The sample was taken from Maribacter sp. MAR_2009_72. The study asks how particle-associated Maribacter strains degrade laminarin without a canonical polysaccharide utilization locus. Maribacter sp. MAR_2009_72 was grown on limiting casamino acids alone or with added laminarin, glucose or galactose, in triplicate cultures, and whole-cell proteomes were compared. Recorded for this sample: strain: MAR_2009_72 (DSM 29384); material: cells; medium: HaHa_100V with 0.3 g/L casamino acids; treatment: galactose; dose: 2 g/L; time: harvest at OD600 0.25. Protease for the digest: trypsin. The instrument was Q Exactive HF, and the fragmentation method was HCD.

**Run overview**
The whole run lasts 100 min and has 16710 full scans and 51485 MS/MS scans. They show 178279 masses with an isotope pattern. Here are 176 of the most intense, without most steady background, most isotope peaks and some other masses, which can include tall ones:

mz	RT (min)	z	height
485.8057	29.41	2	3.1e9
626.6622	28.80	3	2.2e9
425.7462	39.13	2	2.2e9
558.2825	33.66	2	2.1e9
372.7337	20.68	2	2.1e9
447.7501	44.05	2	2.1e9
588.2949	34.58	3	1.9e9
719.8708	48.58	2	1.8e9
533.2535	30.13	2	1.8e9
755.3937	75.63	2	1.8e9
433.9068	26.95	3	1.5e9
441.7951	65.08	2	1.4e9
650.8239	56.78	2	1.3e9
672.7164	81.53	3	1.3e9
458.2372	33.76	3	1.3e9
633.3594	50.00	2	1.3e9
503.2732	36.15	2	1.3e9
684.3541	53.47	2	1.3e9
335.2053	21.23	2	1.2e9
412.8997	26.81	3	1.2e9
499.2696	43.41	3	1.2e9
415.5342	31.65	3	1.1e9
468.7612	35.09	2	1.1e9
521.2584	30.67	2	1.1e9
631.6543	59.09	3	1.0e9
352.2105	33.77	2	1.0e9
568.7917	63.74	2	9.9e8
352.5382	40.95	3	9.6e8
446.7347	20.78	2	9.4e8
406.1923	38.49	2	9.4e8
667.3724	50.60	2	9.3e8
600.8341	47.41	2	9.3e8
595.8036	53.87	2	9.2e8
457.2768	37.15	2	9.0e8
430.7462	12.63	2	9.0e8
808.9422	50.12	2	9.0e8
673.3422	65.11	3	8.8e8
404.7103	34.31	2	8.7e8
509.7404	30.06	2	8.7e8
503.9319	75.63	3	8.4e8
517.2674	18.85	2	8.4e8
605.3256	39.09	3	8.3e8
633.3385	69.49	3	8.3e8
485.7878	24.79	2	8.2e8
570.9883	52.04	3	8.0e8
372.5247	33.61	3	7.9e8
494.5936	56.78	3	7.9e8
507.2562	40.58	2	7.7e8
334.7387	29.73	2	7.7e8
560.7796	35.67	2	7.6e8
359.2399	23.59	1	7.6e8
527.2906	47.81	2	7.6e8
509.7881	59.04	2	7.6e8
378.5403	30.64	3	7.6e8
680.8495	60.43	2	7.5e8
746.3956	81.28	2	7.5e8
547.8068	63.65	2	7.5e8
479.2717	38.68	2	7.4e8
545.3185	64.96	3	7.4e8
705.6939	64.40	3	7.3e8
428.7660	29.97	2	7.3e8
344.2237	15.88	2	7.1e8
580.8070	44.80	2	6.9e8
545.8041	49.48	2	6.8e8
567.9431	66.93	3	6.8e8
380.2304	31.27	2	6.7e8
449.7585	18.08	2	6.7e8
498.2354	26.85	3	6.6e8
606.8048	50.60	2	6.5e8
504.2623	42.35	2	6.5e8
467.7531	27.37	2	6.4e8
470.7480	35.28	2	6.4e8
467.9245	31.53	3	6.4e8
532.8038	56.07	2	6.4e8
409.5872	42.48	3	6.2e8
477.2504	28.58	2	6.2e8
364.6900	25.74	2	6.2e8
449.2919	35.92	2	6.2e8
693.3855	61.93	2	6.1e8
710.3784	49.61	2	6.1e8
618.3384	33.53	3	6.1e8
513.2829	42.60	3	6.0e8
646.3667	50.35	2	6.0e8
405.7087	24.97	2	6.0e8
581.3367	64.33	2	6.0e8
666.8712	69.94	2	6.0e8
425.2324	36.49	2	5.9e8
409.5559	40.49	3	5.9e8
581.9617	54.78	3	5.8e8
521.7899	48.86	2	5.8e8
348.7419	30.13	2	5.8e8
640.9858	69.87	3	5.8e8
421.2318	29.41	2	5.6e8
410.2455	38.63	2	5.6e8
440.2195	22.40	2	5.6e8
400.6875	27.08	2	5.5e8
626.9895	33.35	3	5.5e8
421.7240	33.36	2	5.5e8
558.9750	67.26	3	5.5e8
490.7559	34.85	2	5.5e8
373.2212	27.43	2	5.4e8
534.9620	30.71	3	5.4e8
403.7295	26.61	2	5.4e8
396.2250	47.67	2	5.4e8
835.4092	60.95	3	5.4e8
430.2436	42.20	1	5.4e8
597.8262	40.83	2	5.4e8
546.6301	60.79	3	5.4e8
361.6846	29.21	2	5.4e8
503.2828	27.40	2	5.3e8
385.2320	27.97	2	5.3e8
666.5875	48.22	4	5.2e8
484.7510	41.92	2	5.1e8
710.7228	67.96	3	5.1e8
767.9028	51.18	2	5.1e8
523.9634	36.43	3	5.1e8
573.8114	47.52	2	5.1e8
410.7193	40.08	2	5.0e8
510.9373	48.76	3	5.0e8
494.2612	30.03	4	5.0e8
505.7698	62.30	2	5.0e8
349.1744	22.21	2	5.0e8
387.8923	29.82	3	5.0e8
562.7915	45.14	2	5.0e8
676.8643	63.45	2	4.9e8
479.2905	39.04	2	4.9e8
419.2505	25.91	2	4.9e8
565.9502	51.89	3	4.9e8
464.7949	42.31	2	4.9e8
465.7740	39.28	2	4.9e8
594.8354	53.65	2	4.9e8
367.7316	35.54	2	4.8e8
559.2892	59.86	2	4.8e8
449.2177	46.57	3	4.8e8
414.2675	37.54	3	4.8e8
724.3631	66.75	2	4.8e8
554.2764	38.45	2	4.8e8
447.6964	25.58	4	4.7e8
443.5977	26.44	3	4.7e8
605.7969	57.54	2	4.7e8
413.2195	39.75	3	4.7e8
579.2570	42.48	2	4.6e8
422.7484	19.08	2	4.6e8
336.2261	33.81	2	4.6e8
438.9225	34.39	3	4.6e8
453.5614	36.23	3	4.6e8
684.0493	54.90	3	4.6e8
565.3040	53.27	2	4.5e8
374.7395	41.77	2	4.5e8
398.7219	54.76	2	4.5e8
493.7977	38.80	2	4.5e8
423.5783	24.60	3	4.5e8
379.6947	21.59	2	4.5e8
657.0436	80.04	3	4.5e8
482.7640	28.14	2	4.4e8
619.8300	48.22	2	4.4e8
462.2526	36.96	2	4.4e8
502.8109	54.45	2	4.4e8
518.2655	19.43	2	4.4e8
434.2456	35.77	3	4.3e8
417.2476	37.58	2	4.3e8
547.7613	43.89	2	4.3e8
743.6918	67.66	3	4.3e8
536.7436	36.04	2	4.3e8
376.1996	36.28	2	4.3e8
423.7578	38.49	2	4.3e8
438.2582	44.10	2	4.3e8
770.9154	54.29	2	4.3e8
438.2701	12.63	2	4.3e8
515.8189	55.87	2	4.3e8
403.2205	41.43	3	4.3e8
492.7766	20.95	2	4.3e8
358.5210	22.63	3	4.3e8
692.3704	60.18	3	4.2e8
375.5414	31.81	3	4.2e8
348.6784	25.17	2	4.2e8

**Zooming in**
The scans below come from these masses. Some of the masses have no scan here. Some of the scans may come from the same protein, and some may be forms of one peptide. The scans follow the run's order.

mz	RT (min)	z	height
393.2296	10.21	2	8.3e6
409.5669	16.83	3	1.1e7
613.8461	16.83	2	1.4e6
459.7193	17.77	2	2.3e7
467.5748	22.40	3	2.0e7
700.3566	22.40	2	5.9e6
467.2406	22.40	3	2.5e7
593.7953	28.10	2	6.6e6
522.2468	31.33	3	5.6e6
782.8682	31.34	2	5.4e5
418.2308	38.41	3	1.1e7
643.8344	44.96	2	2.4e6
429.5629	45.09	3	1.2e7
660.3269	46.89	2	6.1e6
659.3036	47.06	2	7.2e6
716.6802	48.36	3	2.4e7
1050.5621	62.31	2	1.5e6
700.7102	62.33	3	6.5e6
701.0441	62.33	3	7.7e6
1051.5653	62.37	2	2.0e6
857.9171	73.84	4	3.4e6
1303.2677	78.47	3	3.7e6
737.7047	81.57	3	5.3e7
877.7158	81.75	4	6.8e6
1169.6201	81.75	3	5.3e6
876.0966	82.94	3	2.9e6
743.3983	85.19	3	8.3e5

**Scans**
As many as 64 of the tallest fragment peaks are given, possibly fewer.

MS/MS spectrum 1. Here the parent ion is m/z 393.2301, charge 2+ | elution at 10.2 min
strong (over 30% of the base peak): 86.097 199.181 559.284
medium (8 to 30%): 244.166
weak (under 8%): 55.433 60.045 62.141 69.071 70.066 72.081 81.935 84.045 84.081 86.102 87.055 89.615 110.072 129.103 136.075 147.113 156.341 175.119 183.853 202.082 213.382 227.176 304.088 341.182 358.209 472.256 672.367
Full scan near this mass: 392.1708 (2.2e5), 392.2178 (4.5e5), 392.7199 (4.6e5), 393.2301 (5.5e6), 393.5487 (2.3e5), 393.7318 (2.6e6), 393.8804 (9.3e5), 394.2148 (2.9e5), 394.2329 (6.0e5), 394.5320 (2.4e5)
Call: IISNNPK, near certain, 99%
Labelled peaks: immonium S 60.05; immonium P 70.07; immonium K-NH3 84.08; immonium L/I 86.10; immonium N 87.06; y(1)-H2O 129.10; y(1) 147.11; a(2) 199.18; SN internal 202.08; b(2) 227.18; y(2) 244.17; y(3)-NH3 341.18; y(3) 358.21; y(4) 472.26; y(5) 559.28; y(6) 672.37

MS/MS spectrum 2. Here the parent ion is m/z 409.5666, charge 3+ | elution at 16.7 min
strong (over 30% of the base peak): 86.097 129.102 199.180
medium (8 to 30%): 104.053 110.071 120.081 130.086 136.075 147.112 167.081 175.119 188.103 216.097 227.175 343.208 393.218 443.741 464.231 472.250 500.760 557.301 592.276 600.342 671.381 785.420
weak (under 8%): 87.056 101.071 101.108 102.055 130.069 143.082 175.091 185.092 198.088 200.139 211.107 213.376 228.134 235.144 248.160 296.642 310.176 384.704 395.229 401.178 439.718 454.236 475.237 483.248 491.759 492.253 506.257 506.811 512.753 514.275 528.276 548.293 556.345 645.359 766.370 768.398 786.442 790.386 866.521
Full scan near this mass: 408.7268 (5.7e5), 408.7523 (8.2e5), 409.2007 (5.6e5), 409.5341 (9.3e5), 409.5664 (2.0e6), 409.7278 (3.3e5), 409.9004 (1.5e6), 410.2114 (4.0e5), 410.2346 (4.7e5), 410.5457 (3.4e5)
Call: LLNTNAKEPAR, near certain, 99%
Labelled peaks: immonium L/I 86.10; immonium N 87.06; immonium K 101.11; immonium E 102.06; y(1) 175.12; NT-CO internal 188.10; NT-H2O internal 198.09; a(2) 199.18; AK internal 200.14; NT internal 216.10; b(2) 227.18; LN internal 228.13; y(3) 343.21; y(7)-NH3++ 384.70; y(7)++ 393.22; NTNA internal 401.18; y(8)++ 443.74; y(4)-H2O 454.24; y(4) 472.25; y(9)-H2O++ 491.76; y(9)-NH3++ 492.25; y(9)++ 500.76; y(10)-H2O++ 548.29; y(10)++ 557.30; y(5) 600.34; y(6) 671.38; y(7)-NH3 768.40; y(7) 785.42

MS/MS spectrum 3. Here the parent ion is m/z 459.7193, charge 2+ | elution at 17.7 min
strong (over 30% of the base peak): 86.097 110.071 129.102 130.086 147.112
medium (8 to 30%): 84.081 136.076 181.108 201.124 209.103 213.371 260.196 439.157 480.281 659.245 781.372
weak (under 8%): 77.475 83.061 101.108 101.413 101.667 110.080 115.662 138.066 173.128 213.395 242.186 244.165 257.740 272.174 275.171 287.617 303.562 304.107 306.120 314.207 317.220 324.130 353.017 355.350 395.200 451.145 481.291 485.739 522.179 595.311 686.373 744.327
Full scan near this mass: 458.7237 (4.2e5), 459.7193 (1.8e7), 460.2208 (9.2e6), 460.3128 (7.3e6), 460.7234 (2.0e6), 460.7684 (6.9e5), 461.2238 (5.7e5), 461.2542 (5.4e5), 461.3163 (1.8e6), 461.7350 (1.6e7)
Call: HADDYGIK, near certain, 99%
Labelled peaks: immonium K-NH3 84.08; immonium L/I 86.10; immonium K 101.11; immonium H 110.07; y(1)-H2O 129.10; y(1)-NH3 130.09; immonium Y 136.08; y(1) 147.11; a(2) 181.11; b(2) 209.10; y(2)-H2O 242.19; y(2) 260.20; b(3)-H2O 306.12; y(3) 317.22; b(3) 324.13; b(4) 439.16; DDYG internal 451.15; y(4) 480.28; y(5) 595.31; b(6) 659.25; y(7) 781.37

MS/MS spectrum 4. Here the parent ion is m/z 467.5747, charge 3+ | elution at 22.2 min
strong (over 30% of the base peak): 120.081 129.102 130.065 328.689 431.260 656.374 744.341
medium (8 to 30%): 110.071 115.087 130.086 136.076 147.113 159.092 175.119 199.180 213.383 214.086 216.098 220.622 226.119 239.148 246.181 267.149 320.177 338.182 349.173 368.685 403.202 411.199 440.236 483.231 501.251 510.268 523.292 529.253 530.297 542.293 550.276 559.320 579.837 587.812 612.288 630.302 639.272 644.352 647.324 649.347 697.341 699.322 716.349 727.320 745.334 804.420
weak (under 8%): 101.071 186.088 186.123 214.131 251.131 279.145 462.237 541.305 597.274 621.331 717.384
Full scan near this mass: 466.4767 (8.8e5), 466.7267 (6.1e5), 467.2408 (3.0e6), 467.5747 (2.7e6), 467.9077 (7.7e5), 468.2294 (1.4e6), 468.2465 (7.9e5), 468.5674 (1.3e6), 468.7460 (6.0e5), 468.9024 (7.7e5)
Call: GREWTNPQGQVK selected as M+1, near certain, 99%
Labelled peaks: immonium Q 101.07; y(1)-H2O 129.10; y(1)-NH3 130.09; y(1) 147.11; immonium W 159.09; QG internal 186.09; b(2) 214.13; TN internal 216.10; PQ internal 226.12; y(2) 246.18; y(6)-NH3++ 320.18; y(6)++ 328.69; PQGQ internal 411.20; y(4) 431.26; PQGQV internal 510.27; b(4) 529.25; y(5)-NH3 542.29; y(5) 559.32; b(5)-H2O 612.29; b(5) 630.30; y(6) 656.37; a(6) 716.35; b(6)-NH3 727.32; b(6) 744.34

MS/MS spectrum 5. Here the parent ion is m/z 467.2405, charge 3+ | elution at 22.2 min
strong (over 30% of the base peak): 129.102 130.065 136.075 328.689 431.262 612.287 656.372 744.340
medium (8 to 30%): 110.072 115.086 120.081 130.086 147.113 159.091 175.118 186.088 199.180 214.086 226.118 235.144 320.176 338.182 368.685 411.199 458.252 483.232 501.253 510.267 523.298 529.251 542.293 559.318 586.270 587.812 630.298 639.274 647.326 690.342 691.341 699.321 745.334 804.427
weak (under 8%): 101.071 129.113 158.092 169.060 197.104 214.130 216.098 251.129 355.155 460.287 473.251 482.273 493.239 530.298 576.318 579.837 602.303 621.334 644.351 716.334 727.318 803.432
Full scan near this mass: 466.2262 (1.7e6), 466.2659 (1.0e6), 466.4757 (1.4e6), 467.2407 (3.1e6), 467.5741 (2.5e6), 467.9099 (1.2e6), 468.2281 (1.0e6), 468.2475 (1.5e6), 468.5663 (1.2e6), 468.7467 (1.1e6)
Call: GREWTNPQGQVK, near certain, 99%
Labelled peaks: immonium Q 101.07; y(1)-H2O 129.10; immonium R 129.11; y(1)-NH3 130.09; y(1) 147.11; QG-CO internal 158.09; immonium W 159.09; QG internal 186.09; b(2)-NH3 197.10; b(2) 214.13; TN internal 216.10; PQ internal 226.12; y(6)-NH3++ 320.18; y(6)++ 328.69; PQGQ internal 411.20; y(4) 431.26; a(4) 501.25; PQGQV internal 510.27; b(4) 529.25; y(5)-NH3 542.29; y(5) 559.32; a(5) 602.30; b(5)-H2O 612.29; b(5) 630.30; y(6) 656.37; b(6)-NH3 727.32; b(6) 744.34

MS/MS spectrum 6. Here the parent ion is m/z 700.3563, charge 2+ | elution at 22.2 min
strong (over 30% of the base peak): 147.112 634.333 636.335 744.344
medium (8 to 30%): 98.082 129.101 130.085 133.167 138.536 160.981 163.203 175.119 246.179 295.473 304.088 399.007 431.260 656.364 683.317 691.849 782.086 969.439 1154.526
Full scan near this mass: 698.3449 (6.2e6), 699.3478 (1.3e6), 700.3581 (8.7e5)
Same neutral mass as scan 5, in a different charge state and at about the same time. Recurring here: scan 5's b(6), y(1), y(4) and y(6).
Call: GREWTNPQGQVK, very likely, 90%
Labelled peaks: y(1)-H2O 129.10; y(1)-NH3 130.09; y(1) 147.11; y(2) 246.18; y(4) 431.26; y(6) 656.36; prec-NH3++ 691.85; b(6) 744.34; b(8) 969.44; b(10) 1154.53

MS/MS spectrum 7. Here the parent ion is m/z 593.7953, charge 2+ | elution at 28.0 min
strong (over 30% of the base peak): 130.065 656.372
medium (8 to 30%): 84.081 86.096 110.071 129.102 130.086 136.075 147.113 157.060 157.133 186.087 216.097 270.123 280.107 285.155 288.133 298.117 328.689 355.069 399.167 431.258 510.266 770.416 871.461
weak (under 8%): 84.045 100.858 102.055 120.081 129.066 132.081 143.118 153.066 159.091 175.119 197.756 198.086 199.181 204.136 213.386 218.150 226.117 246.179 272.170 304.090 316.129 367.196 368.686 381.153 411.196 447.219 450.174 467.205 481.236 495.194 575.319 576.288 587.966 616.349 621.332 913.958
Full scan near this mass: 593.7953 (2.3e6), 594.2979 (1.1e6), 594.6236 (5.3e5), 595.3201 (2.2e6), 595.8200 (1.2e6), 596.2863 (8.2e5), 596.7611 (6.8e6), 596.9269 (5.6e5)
Relative to scan 6, this peptide measures about 213.12 Da lighter. Shared peaks include scan 6's y(1), y(2), y(4) and y(6).
Call: EWTNPQGQVK, near certain, 99%
Labelled peaks: immonium E-H2O 84.05; immonium K-NH3 84.08; a(1) 102.06; y(1)-H2O 129.10; y(1)-NH3 130.09; y(1) 147.11; immonium W 159.09; QG internal 186.09; TN-H2O internal 198.09; TN internal 216.10; PQ internal 226.12; y(2) 246.18; GQV internal 285.16; a(2) 288.13; b(2)-H2O 298.12; b(2) 316.13; y(6)++ 328.69; b(3)-H2O 399.17; PQGQ internal 411.20; y(4) 431.26; PQGQV internal 510.27; y(6) 656.37; y(7) 770.42; y(8) 871.46

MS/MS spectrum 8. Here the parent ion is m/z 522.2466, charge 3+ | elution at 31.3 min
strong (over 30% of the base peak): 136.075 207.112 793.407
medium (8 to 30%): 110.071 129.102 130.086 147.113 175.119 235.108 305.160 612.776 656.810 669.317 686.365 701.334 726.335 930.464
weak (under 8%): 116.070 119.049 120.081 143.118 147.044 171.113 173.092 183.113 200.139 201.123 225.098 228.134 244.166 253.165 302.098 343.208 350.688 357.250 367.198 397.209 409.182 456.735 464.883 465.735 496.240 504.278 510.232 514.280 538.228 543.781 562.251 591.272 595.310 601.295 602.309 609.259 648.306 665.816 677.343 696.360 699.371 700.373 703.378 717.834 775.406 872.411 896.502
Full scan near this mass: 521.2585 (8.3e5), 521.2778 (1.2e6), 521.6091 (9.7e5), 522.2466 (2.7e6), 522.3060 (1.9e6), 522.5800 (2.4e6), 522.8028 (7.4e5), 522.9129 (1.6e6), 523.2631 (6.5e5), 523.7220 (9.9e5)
Call: YAEDGVHPTVEGYK, near certain, 99%
Labelled peaks: immonium H 110.07; y(1)-H2O 129.10; y(1)-NH3 130.09; immonium Y 136.08; y(1) 147.11; TV-H2O internal 183.11; TV internal 201.12; a(2) 207.11; b(2) 235.11; EDG internal 302.10; y(3) 367.20; y(7)++ 397.21; DGVH internal 409.18; y(8)-H2O++ 456.74; y(8)++ 465.74; y(4) 496.24; y(10)++ 543.78; y(5) 595.31; y(11)++ 601.30; y(12)-H2O++ 656.81; y(12)++ 665.82; y(6) 696.36; y(13)++ 701.33; y(7)-H2O 775.41; y(7) 793.41; y(8) 930.46

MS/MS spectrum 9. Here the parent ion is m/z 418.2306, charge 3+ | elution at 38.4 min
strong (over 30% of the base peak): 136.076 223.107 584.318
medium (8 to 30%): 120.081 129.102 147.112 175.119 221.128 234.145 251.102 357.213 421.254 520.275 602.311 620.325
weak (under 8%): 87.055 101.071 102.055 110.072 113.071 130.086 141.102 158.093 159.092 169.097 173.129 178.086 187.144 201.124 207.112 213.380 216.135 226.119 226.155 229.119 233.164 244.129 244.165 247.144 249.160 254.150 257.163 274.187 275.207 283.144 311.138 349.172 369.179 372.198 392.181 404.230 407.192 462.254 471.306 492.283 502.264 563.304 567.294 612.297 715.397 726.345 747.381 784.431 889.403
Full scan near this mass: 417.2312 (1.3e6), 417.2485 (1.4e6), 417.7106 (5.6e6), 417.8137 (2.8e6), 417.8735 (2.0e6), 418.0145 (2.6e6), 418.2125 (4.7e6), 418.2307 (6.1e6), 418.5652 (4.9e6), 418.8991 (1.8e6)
Call: KDIYLGTLDSK, near certain, 99%
Labelled peaks: y(1)-H2O 129.10; y(1)-NH3 130.09; immonium Y 136.08; y(1) 147.11; a(2) 216.14; b(2)-H2O 226.12; y(2) 234.15; b(2) 244.13; y(3) 349.17; b(3) 357.21; DIY internal 392.18; y(4) 462.25; a(4) 492.28; b(4)-H2O 502.26; b(4) 520.28; y(5) 563.30; y(6)-H2O 602.31; y(6) 620.33; y(7)-H2O 715.40

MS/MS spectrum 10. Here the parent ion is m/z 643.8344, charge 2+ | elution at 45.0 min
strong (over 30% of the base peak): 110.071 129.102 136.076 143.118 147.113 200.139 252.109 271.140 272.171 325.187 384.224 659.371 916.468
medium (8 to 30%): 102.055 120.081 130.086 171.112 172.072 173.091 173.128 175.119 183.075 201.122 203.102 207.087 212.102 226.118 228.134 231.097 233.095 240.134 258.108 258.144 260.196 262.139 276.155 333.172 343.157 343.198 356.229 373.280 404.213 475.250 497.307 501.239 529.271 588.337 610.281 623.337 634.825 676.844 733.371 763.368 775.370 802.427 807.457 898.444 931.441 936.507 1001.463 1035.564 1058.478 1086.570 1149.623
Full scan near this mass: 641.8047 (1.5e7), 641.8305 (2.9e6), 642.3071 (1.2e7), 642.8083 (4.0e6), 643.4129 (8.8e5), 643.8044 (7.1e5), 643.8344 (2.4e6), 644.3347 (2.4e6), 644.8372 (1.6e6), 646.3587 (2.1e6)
Call: HNVEAISFLEK, very likely, 90%
Labelled peaks: immonium E 102.06; immonium H 110.07; immonium F 120.08; y(1)-H2O 129.10; y(1)-NH3 130.09; y(1) 147.11; b(2) 252.11; y(2)-H2O 258.14; y(2) 276.16; b(3)-H2O 333.17; y(5) 623.34; prec-H2O++ 634.83; b(7)-H2O 733.37; y(7) 807.46; b(8) 898.44; y(8) 936.51; y(9) 1035.56; y(10) 1149.62

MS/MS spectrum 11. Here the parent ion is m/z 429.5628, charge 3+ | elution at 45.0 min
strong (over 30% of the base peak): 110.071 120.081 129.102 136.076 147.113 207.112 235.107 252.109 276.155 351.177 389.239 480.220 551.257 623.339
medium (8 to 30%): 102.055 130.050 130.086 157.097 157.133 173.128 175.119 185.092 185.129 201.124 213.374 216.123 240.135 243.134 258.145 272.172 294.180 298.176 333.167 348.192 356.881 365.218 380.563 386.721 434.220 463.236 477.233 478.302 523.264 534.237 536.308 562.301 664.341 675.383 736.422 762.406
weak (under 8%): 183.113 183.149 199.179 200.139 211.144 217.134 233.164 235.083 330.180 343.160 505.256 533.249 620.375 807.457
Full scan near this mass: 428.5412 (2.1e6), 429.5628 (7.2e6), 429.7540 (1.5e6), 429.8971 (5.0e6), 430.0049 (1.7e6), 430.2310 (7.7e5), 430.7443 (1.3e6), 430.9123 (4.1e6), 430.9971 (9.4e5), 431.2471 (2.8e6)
Same neutral mass as scan 10, at another charge and at about the same time. Shared peaks include that scan's b(2), y(1), y(2), y(5) and y(7).
Call: HNVEAISFLEK, near certain, 99%
Labelled peaks: immonium E 102.06; immonium H 110.07; immonium F 120.08; y(1)-H2O 129.10; y(1)-NH3 130.09; y(1) 147.11; AI-CO internal 157.13; IS-CO internal 173.13; IS-H2O internal 183.11; AI internal 185.13; IS internal 201.12; SF-CO internal 207.11; b(2)-NH3 235.08; SF internal 235.11; LE internal 243.13; b(2) 252.11; y(2)-H2O 258.15; y(2) 276.16; ISF-H2O internal 330.18; b(3)-H2O 333.17; NVE internal 343.16; ISF internal 348.19; b(3) 351.18; y(3) 389.24; SFLE internal 477.23; b(4) 480.22; a(5) 523.26; b(5)-H2O 533.25; y(4) 536.31; b(5) 551.26; y(5) 623.34; b(6) 664.34; y(6) 736.42; y(7) 807.46

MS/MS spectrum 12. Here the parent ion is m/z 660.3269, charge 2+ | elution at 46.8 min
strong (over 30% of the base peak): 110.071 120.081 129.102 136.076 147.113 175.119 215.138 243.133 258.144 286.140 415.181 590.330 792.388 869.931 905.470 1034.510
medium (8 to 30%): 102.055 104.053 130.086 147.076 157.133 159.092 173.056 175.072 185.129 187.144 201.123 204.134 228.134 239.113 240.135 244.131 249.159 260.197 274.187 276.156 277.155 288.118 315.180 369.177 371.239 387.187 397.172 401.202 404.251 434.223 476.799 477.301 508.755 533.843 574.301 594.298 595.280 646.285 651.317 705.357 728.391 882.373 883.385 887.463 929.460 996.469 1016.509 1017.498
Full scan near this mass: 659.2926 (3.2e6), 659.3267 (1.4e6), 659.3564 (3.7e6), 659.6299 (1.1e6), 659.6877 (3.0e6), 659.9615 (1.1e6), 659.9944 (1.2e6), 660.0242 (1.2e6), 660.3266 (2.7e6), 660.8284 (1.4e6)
Call: GDLELSDWKEK, near certain, 99%
Labelled peaks: immonium E 102.06; y(1)-H2O 129.10; y(1)-NH3 130.09; y(1) 147.11; immonium W 159.09; b(2) 173.06; LS internal 201.12; LE-CO internal 215.14; LE internal 243.13; a(3) 258.14; y(2) 276.16; b(3) 286.14; WK internal 315.18; a(4) 387.19; b(4)-H2O 397.17; y(3) 404.25; b(4) 415.18; y(8)-H2O++ 508.76; y(9)++ 574.30; y(4) 590.33; prec-H2O++ 651.32; y(5) 705.36; y(6) 792.39; y(7)-H2O 887.46; y(7) 905.47; y(8)-H2O 1016.51; y(8)-NH3 1017.50; y(8) 1034.51

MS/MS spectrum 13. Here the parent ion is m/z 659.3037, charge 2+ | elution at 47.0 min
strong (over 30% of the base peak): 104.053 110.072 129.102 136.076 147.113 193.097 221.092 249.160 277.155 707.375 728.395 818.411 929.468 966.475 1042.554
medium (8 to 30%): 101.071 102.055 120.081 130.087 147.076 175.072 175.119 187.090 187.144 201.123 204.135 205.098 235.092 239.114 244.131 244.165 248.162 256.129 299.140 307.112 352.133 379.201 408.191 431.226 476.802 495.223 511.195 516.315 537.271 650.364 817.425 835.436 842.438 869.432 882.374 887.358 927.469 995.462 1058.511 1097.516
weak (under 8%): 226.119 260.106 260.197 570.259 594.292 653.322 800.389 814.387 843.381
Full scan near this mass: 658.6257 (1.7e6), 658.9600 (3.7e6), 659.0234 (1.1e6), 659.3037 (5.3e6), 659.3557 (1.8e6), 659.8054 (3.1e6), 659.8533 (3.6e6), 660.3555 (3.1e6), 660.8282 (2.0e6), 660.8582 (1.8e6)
Call: GYMMQGLGTMTK, near certain, 99%
Labelled peaks: immonium Q 101.07; immonium M 104.05; y(1)-H2O 129.10; y(1)-NH3 130.09; immonium Y 136.08; y(1) 147.11; a(2) 193.10; b(2) 221.09; y(2) 248.16; MQ internal 260.11; b(3) 352.13; y(3) 379.20; y(5) 537.27; y(7) 707.38; y(8)-H2O 817.43; y(8)-NH3 818.41; y(8) 835.44; y(9) 966.48; y(10) 1097.52

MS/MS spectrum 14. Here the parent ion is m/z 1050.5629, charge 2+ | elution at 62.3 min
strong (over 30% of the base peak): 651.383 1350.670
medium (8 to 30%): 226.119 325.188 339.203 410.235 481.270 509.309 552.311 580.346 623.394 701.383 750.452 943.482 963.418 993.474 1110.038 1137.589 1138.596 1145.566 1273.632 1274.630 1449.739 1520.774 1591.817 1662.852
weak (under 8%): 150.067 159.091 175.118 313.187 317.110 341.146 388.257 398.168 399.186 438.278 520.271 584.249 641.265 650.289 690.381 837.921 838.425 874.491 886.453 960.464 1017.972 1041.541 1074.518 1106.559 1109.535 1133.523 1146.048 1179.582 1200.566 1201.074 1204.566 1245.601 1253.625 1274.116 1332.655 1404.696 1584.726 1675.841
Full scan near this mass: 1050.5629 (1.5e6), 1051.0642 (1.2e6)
Call: VPQLAAAVPFYGGQPTDGIAK, near certain, 99%
Labelled peaks: PQ internal 226.12; QLA internal 313.19; b(3) 325.19; PQL internal 339.20; y(4) 388.26; b(5) 509.31; PQLAAA internal 552.31; b(6) 580.35; b(7) 651.38; y(7) 701.38; b(8) 750.45; y(10) 943.48; y(11) 1106.56; y(12) 1253.63; y(13)-H2O 1332.66; y(13) 1350.67; y(14) 1449.74; y(15) 1520.77; y(16) 1591.82; y(17) 1662.85

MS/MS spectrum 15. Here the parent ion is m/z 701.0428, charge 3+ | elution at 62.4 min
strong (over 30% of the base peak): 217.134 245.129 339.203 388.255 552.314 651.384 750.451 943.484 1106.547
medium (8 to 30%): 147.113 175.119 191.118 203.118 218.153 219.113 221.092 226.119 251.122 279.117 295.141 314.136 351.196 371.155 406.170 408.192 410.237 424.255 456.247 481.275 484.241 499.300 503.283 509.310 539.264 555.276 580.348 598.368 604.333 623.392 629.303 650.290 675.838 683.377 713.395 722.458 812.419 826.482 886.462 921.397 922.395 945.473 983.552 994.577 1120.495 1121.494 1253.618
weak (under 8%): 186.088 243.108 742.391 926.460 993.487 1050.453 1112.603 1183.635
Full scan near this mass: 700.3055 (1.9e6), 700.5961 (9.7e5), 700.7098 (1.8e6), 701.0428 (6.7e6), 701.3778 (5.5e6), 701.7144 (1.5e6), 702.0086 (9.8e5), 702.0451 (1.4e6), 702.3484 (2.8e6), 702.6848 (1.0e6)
Call: VPQLAAAVPFYGGQPTDGIAK selected as M+1, near certain, 99%
Labelled peaks: y(1) 147.11; GQ internal 186.09; PF-CO internal 217.13; y(2) 218.15; YG internal 221.09; PQ internal 226.12; GGQ internal 243.11; PF internal 245.13; PTD internal 314.14; PQL internal 339.20; y(7)++ 351.20; PTDG internal 371.16; y(4) 388.26; YGGQ internal 406.17; PFY internal 408.19; PQLA internal 410.24; PQLAA internal 481.28; PTDGI internal 484.24; y(5) 503.28; b(5) 509.31; PQLAAA internal 552.31; PTDGIA internal 555.28; b(6) 580.35; y(6) 604.33; a(7) 623.39; PFYGGQ internal 650.29; b(7) 651.38; y(13)++ 675.84; y(7)-H2O 683.38; a(8) 722.46; b(8) 750.45; y(8)-NH3 812.42; y(9) 886.46; y(10)-NH3 926.46; y(10) 943.48; b(10) 994.58; y(11) 1106.55; y(12) 1253.62

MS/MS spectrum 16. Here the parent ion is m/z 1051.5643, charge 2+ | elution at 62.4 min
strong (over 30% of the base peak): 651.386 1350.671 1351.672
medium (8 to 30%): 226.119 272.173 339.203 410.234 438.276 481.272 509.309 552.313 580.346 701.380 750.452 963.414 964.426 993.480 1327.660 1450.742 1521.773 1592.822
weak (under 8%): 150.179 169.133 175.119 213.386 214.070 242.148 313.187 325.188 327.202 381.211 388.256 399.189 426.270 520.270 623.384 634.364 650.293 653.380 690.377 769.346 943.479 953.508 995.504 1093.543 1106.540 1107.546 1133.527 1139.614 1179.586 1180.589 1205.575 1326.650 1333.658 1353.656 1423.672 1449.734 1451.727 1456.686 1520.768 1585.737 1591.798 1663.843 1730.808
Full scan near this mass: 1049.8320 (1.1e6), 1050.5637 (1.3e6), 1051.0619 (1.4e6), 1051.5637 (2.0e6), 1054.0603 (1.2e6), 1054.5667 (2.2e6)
Call: VPQLAAAVPFYGGQPTDGIAK selected as M+2, near certain, 99%
Labelled peaks: a(2) 169.13; AAV internal 242.15; QLA internal 313.19; b(3) 325.19; LAAA internal 327.20; PQL internal 339.20; y(4) 388.26; b(4) 438.28; b(5) 509.31; PQLAAA internal 552.31; b(6) 580.35; a(7) 623.38; b(7)-NH3 634.36; PFYGGQ internal 650.29; b(7) 651.39; y(7) 701.38; b(8) 750.45; y(10) 943.48; y(11) 1106.54; y(11) isotope 1107.55; b(11)-H2O 1139.61; y(13)-NH3 1333.66; y(13) 1350.67; y(13) isotope 1351.67; y(14) 1449.73; y(14) isotope 1450.74; y(15) 1520.77; y(15) isotope 1521.77; y(16) 1591.80

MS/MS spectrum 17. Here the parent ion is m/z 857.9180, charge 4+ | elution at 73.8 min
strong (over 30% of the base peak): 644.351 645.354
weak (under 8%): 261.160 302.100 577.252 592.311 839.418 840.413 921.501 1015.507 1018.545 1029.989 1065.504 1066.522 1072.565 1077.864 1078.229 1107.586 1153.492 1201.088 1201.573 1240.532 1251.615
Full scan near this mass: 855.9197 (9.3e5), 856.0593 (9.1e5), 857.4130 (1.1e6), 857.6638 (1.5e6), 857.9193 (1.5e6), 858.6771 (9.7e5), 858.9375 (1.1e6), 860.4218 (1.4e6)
Call: unknown

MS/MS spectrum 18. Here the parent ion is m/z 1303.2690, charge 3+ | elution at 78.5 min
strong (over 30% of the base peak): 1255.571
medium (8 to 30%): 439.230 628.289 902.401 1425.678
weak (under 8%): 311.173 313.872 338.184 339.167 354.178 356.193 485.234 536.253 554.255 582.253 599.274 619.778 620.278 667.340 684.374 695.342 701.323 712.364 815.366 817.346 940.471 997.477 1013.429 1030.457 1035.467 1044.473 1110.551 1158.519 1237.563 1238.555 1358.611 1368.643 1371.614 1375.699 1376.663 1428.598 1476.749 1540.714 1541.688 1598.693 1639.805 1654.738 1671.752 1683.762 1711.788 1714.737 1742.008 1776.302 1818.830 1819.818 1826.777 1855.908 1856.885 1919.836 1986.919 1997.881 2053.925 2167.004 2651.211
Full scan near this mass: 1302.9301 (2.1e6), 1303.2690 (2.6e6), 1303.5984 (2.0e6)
Call: NQIEGGIIDGIGHATYSEMTFMDGIPQQSNFDTYR selected as M+2, near certain, 99%
Labelled peaks: y(2) 338.18; b(3)-NH3 339.17; PQQ internal 354.18; b(3) 356.19; y(3) 439.23; b(4) 485.23; y(4)-H2O 536.25; y(4) 554.26; b(6)-NH3 582.25; b(6) 599.27; y(10)-NH3++ 619.78; y(10)-NH3++ isotope 620.28; y(10)++ 628.29; b(7)-NH3 695.34; y(5) 701.32; b(7) 712.36; y(6) 815.37; y(7) 902.40; b(9) 940.47; b(10) 997.48; y(8)-NH3 1013.43; y(8) 1030.46; b(20)-H2O++ 1035.47; b(20)++ 1044.47; y(9) 1158.52; y(10)-H2O 1237.56; y(10)-NH3 1238.56; y(10) 1255.57; y(11) 1368.64; b(14) 1375.70; y(12) 1425.68; b(15) 1476.75; y(13) 1540.71; b(16) 1639.81; y(14)-NH3 1654.74; y(14) 1671.75; b(33)-NH3++ 1776.30; y(15) 1818.83; b(18) 1855.91; y(16) 1919.84; b(19) 1986.92; b(25) 2651.21

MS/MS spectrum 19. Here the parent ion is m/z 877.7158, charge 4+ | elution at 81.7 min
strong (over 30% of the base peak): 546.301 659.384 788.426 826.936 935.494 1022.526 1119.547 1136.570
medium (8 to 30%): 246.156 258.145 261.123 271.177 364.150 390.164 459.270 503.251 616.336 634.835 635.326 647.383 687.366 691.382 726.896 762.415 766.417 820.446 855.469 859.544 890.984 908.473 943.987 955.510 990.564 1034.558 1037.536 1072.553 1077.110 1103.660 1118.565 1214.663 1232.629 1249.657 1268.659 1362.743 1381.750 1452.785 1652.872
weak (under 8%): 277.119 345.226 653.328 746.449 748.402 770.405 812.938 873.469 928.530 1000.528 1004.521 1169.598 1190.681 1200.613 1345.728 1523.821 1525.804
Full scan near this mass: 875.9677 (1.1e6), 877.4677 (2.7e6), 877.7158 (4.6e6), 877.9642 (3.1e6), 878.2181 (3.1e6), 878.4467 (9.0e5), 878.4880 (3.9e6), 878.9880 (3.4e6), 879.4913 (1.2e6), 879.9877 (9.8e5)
Call: TGVPYELLANRPDVIAAEYALLNSFELSNVAR selected as M+2, near certain, 99%
Labelled peaks: y(2) 246.16; b(3) 258.15; PY internal 261.12; FE internal 277.12; y(3) 345.23; AEY internal 364.15; PYE internal 390.16; y(4) 459.27; y(9)-NH3++ 503.25; y(5) 546.30; PYELL internal 616.34; y(6) 659.38; y(7) 788.43; b(16)++ 855.47; b(8) 873.47; b(17)++ 890.98; y(8) 935.49; b(18)++ 955.51; y(9)-H2O 1004.52; y(9) 1022.53; b(20)++ 1072.55; y(10)-H2O 1118.57; y(10)-NH3 1119.55; y(10) 1136.57; b(11) 1214.66; y(11)-NH3 1232.63; y(11) 1249.66; y(12)-NH3 1345.73; y(12) 1362.74; b(14) 1525.80

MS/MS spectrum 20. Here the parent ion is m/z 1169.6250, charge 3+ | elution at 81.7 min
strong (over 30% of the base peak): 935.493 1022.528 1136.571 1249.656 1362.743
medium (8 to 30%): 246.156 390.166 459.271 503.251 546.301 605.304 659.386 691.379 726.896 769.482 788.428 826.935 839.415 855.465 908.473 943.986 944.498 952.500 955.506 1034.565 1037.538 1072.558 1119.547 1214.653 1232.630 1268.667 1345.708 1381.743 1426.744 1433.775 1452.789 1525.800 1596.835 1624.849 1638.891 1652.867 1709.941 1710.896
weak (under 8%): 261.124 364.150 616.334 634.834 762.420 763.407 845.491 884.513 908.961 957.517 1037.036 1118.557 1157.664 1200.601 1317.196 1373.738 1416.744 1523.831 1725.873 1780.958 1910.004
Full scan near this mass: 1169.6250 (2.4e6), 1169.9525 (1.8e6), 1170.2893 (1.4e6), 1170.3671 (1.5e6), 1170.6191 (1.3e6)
Call: TGVPYELLANRPDVIAAEYALLNSFELSNVAR selected as M+1, near certain, 99%
Labelled peaks: y(2) 246.16; PY internal 261.12; AEY internal 364.15; PYE internal 390.17; y(4) 459.27; y(9)-NH3++ 503.25; y(5) 546.30; y(11)-H2O++ 616.33; y(6) 659.39; b(14)++ 763.41; y(7) 788.43; b(16)++ 855.47; y(8) 935.49; b(9) 944.50; b(18)++ 955.51; y(9) 1022.53; b(19)++ 1037.04; b(19)++ isotope 1037.54; b(20)++ 1072.56; y(10)-H2O 1118.56; y(10)-NH3 1119.55; y(10) 1136.57; b(11) 1214.65; y(11)-NH3 1232.63; y(11) 1249.66; y(24)++ 1317.20; y(12)-NH3 1345.71; y(12) 1362.74; y(25)++ 1373.74; y(13)-NH3 1416.74; b(13) 1426.74; y(13) 1433.78; b(14) 1525.80; y(14) 1596.84; y(29)++ 1624.85; b(15) 1638.89; b(16) 1709.94; y(15) 1725.87; b(17) 1780.96; b(18) 1910.00

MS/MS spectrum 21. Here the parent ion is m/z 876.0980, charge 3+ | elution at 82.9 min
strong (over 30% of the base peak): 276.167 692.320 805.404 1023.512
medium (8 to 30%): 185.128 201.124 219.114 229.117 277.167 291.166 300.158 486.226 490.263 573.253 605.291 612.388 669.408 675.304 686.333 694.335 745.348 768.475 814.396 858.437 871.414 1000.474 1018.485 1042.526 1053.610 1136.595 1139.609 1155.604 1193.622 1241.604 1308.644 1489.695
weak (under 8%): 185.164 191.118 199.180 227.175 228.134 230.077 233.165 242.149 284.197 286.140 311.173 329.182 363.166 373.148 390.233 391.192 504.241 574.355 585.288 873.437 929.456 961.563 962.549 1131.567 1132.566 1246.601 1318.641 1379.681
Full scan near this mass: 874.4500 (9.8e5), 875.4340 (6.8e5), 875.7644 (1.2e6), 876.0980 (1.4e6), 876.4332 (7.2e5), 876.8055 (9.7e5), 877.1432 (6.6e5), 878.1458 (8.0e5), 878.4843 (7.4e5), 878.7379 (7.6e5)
Call: ALADDSLQGFLDAN[+0.9840]GLFAISDVDTR selected as M+1, very likely, 90%
Labelled peaks: b(2) 185.13; FA-CO internal 191.12; SL internal 201.12; FA internal 219.11; LD internal 229.12; LQ internal 242.15; y(2) 276.17; N[+0.9840]GL internal 286.14; LAD internal 300.16; SLQ-H2O internal 311.17; SLQ internal 329.18; y(3) 391.19; b(5) 486.23; y(4) 490.26; b(6) 573.25; y(5) 605.29; b(7) 686.33; y(6) 692.32; y(7) 805.40; b(8) 814.40; y(8)-H2O 858.44; b(9) 871.41; b(10)-H2O 1000.47; b(10) 1018.49; y(9) 1023.51; b(11) 1131.57; b(11) isotope 1132.57; y(10) 1136.60; y(11) 1193.62; b(12) 1246.60; y(12) 1308.64; y(13) 1379.68; b(15) 1489.70

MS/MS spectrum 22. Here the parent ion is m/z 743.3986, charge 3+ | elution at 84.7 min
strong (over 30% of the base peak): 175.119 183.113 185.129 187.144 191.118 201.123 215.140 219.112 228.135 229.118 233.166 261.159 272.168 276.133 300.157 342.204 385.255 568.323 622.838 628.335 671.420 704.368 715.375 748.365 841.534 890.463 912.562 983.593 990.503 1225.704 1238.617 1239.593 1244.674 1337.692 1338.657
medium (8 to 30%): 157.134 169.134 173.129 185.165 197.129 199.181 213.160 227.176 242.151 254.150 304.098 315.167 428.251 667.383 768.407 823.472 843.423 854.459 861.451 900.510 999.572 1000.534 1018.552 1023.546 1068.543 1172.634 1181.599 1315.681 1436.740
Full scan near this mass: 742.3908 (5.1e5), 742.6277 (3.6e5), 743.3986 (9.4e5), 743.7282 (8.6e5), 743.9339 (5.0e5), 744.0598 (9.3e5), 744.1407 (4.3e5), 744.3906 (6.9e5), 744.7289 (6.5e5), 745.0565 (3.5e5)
Call: unassigned

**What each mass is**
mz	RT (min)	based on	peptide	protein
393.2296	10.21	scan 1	IISNNPK	-
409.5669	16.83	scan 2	LLNTNAKEPAR	-
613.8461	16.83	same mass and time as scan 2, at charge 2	LLNTNAKEPAR	-
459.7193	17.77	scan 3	HADDYGIK	-
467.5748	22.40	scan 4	GREWTNPQGQVK selected as M+1	DUF3127 domain-containing protein (A0ABY0UZI9)
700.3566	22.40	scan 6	GREWTNPQGQVK	DUF3127 domain-containing protein (A0ABY0UZI9)
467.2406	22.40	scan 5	GREWTNPQGQVK	DUF3127 domain-containing protein (A0ABY0UZI9)
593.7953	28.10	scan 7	EWTNPQGQVK	DUF3127 domain-containing protein (A0ABY0UZI9)
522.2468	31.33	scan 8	YAEDGVHPTVEGYK	-
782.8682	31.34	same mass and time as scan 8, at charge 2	YAEDGVHPTVEGYK	-
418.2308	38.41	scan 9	KDIYLGTLDSK	-
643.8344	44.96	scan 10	HNVEAISFLEK	-
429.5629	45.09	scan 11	HNVEAISFLEK	-
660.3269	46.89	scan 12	GDLELSDWKEK	-
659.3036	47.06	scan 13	GYMMQGLGTMTK	-
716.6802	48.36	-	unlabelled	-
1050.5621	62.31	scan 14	VPQLAAAVPFYGGQPTDGIAK	-
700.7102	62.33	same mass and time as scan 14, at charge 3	VPQLAAAVPFYGGQPTDGIAK	-
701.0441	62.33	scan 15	VPQLAAAVPFYGGQPTDGIAK selected as M+1	-
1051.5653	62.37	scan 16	VPQLAAAVPFYGGQPTDGIAK selected as M+2	-
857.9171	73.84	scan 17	unlabelled	-
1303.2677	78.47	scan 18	NQIEGGIIDGIGHATYSEMTFMDGIPQQSNFDTYR selected as M+2	-
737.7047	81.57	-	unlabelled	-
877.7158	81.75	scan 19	TGVPYELLANRPDVIAAEYALLNSFELSNVAR selected as M+2	-
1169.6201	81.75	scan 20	TGVPYELLANRPDVIAAEYALLNSFELSNVAR selected as M+1	-
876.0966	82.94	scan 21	ALADDSLQGFLDAN[+0.9840]GLFAISDVDTR selected as M+1	-
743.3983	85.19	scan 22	unlabelled	-

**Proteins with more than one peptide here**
- Scans 4, 5, 6 and 7: 2 peptides of DUF3127 domain-containing protein (SAMN05192545_3751, A0ABY0UZI9, Maribacter dokdonensis). These scans cover residues 67-78 of its 125 residues.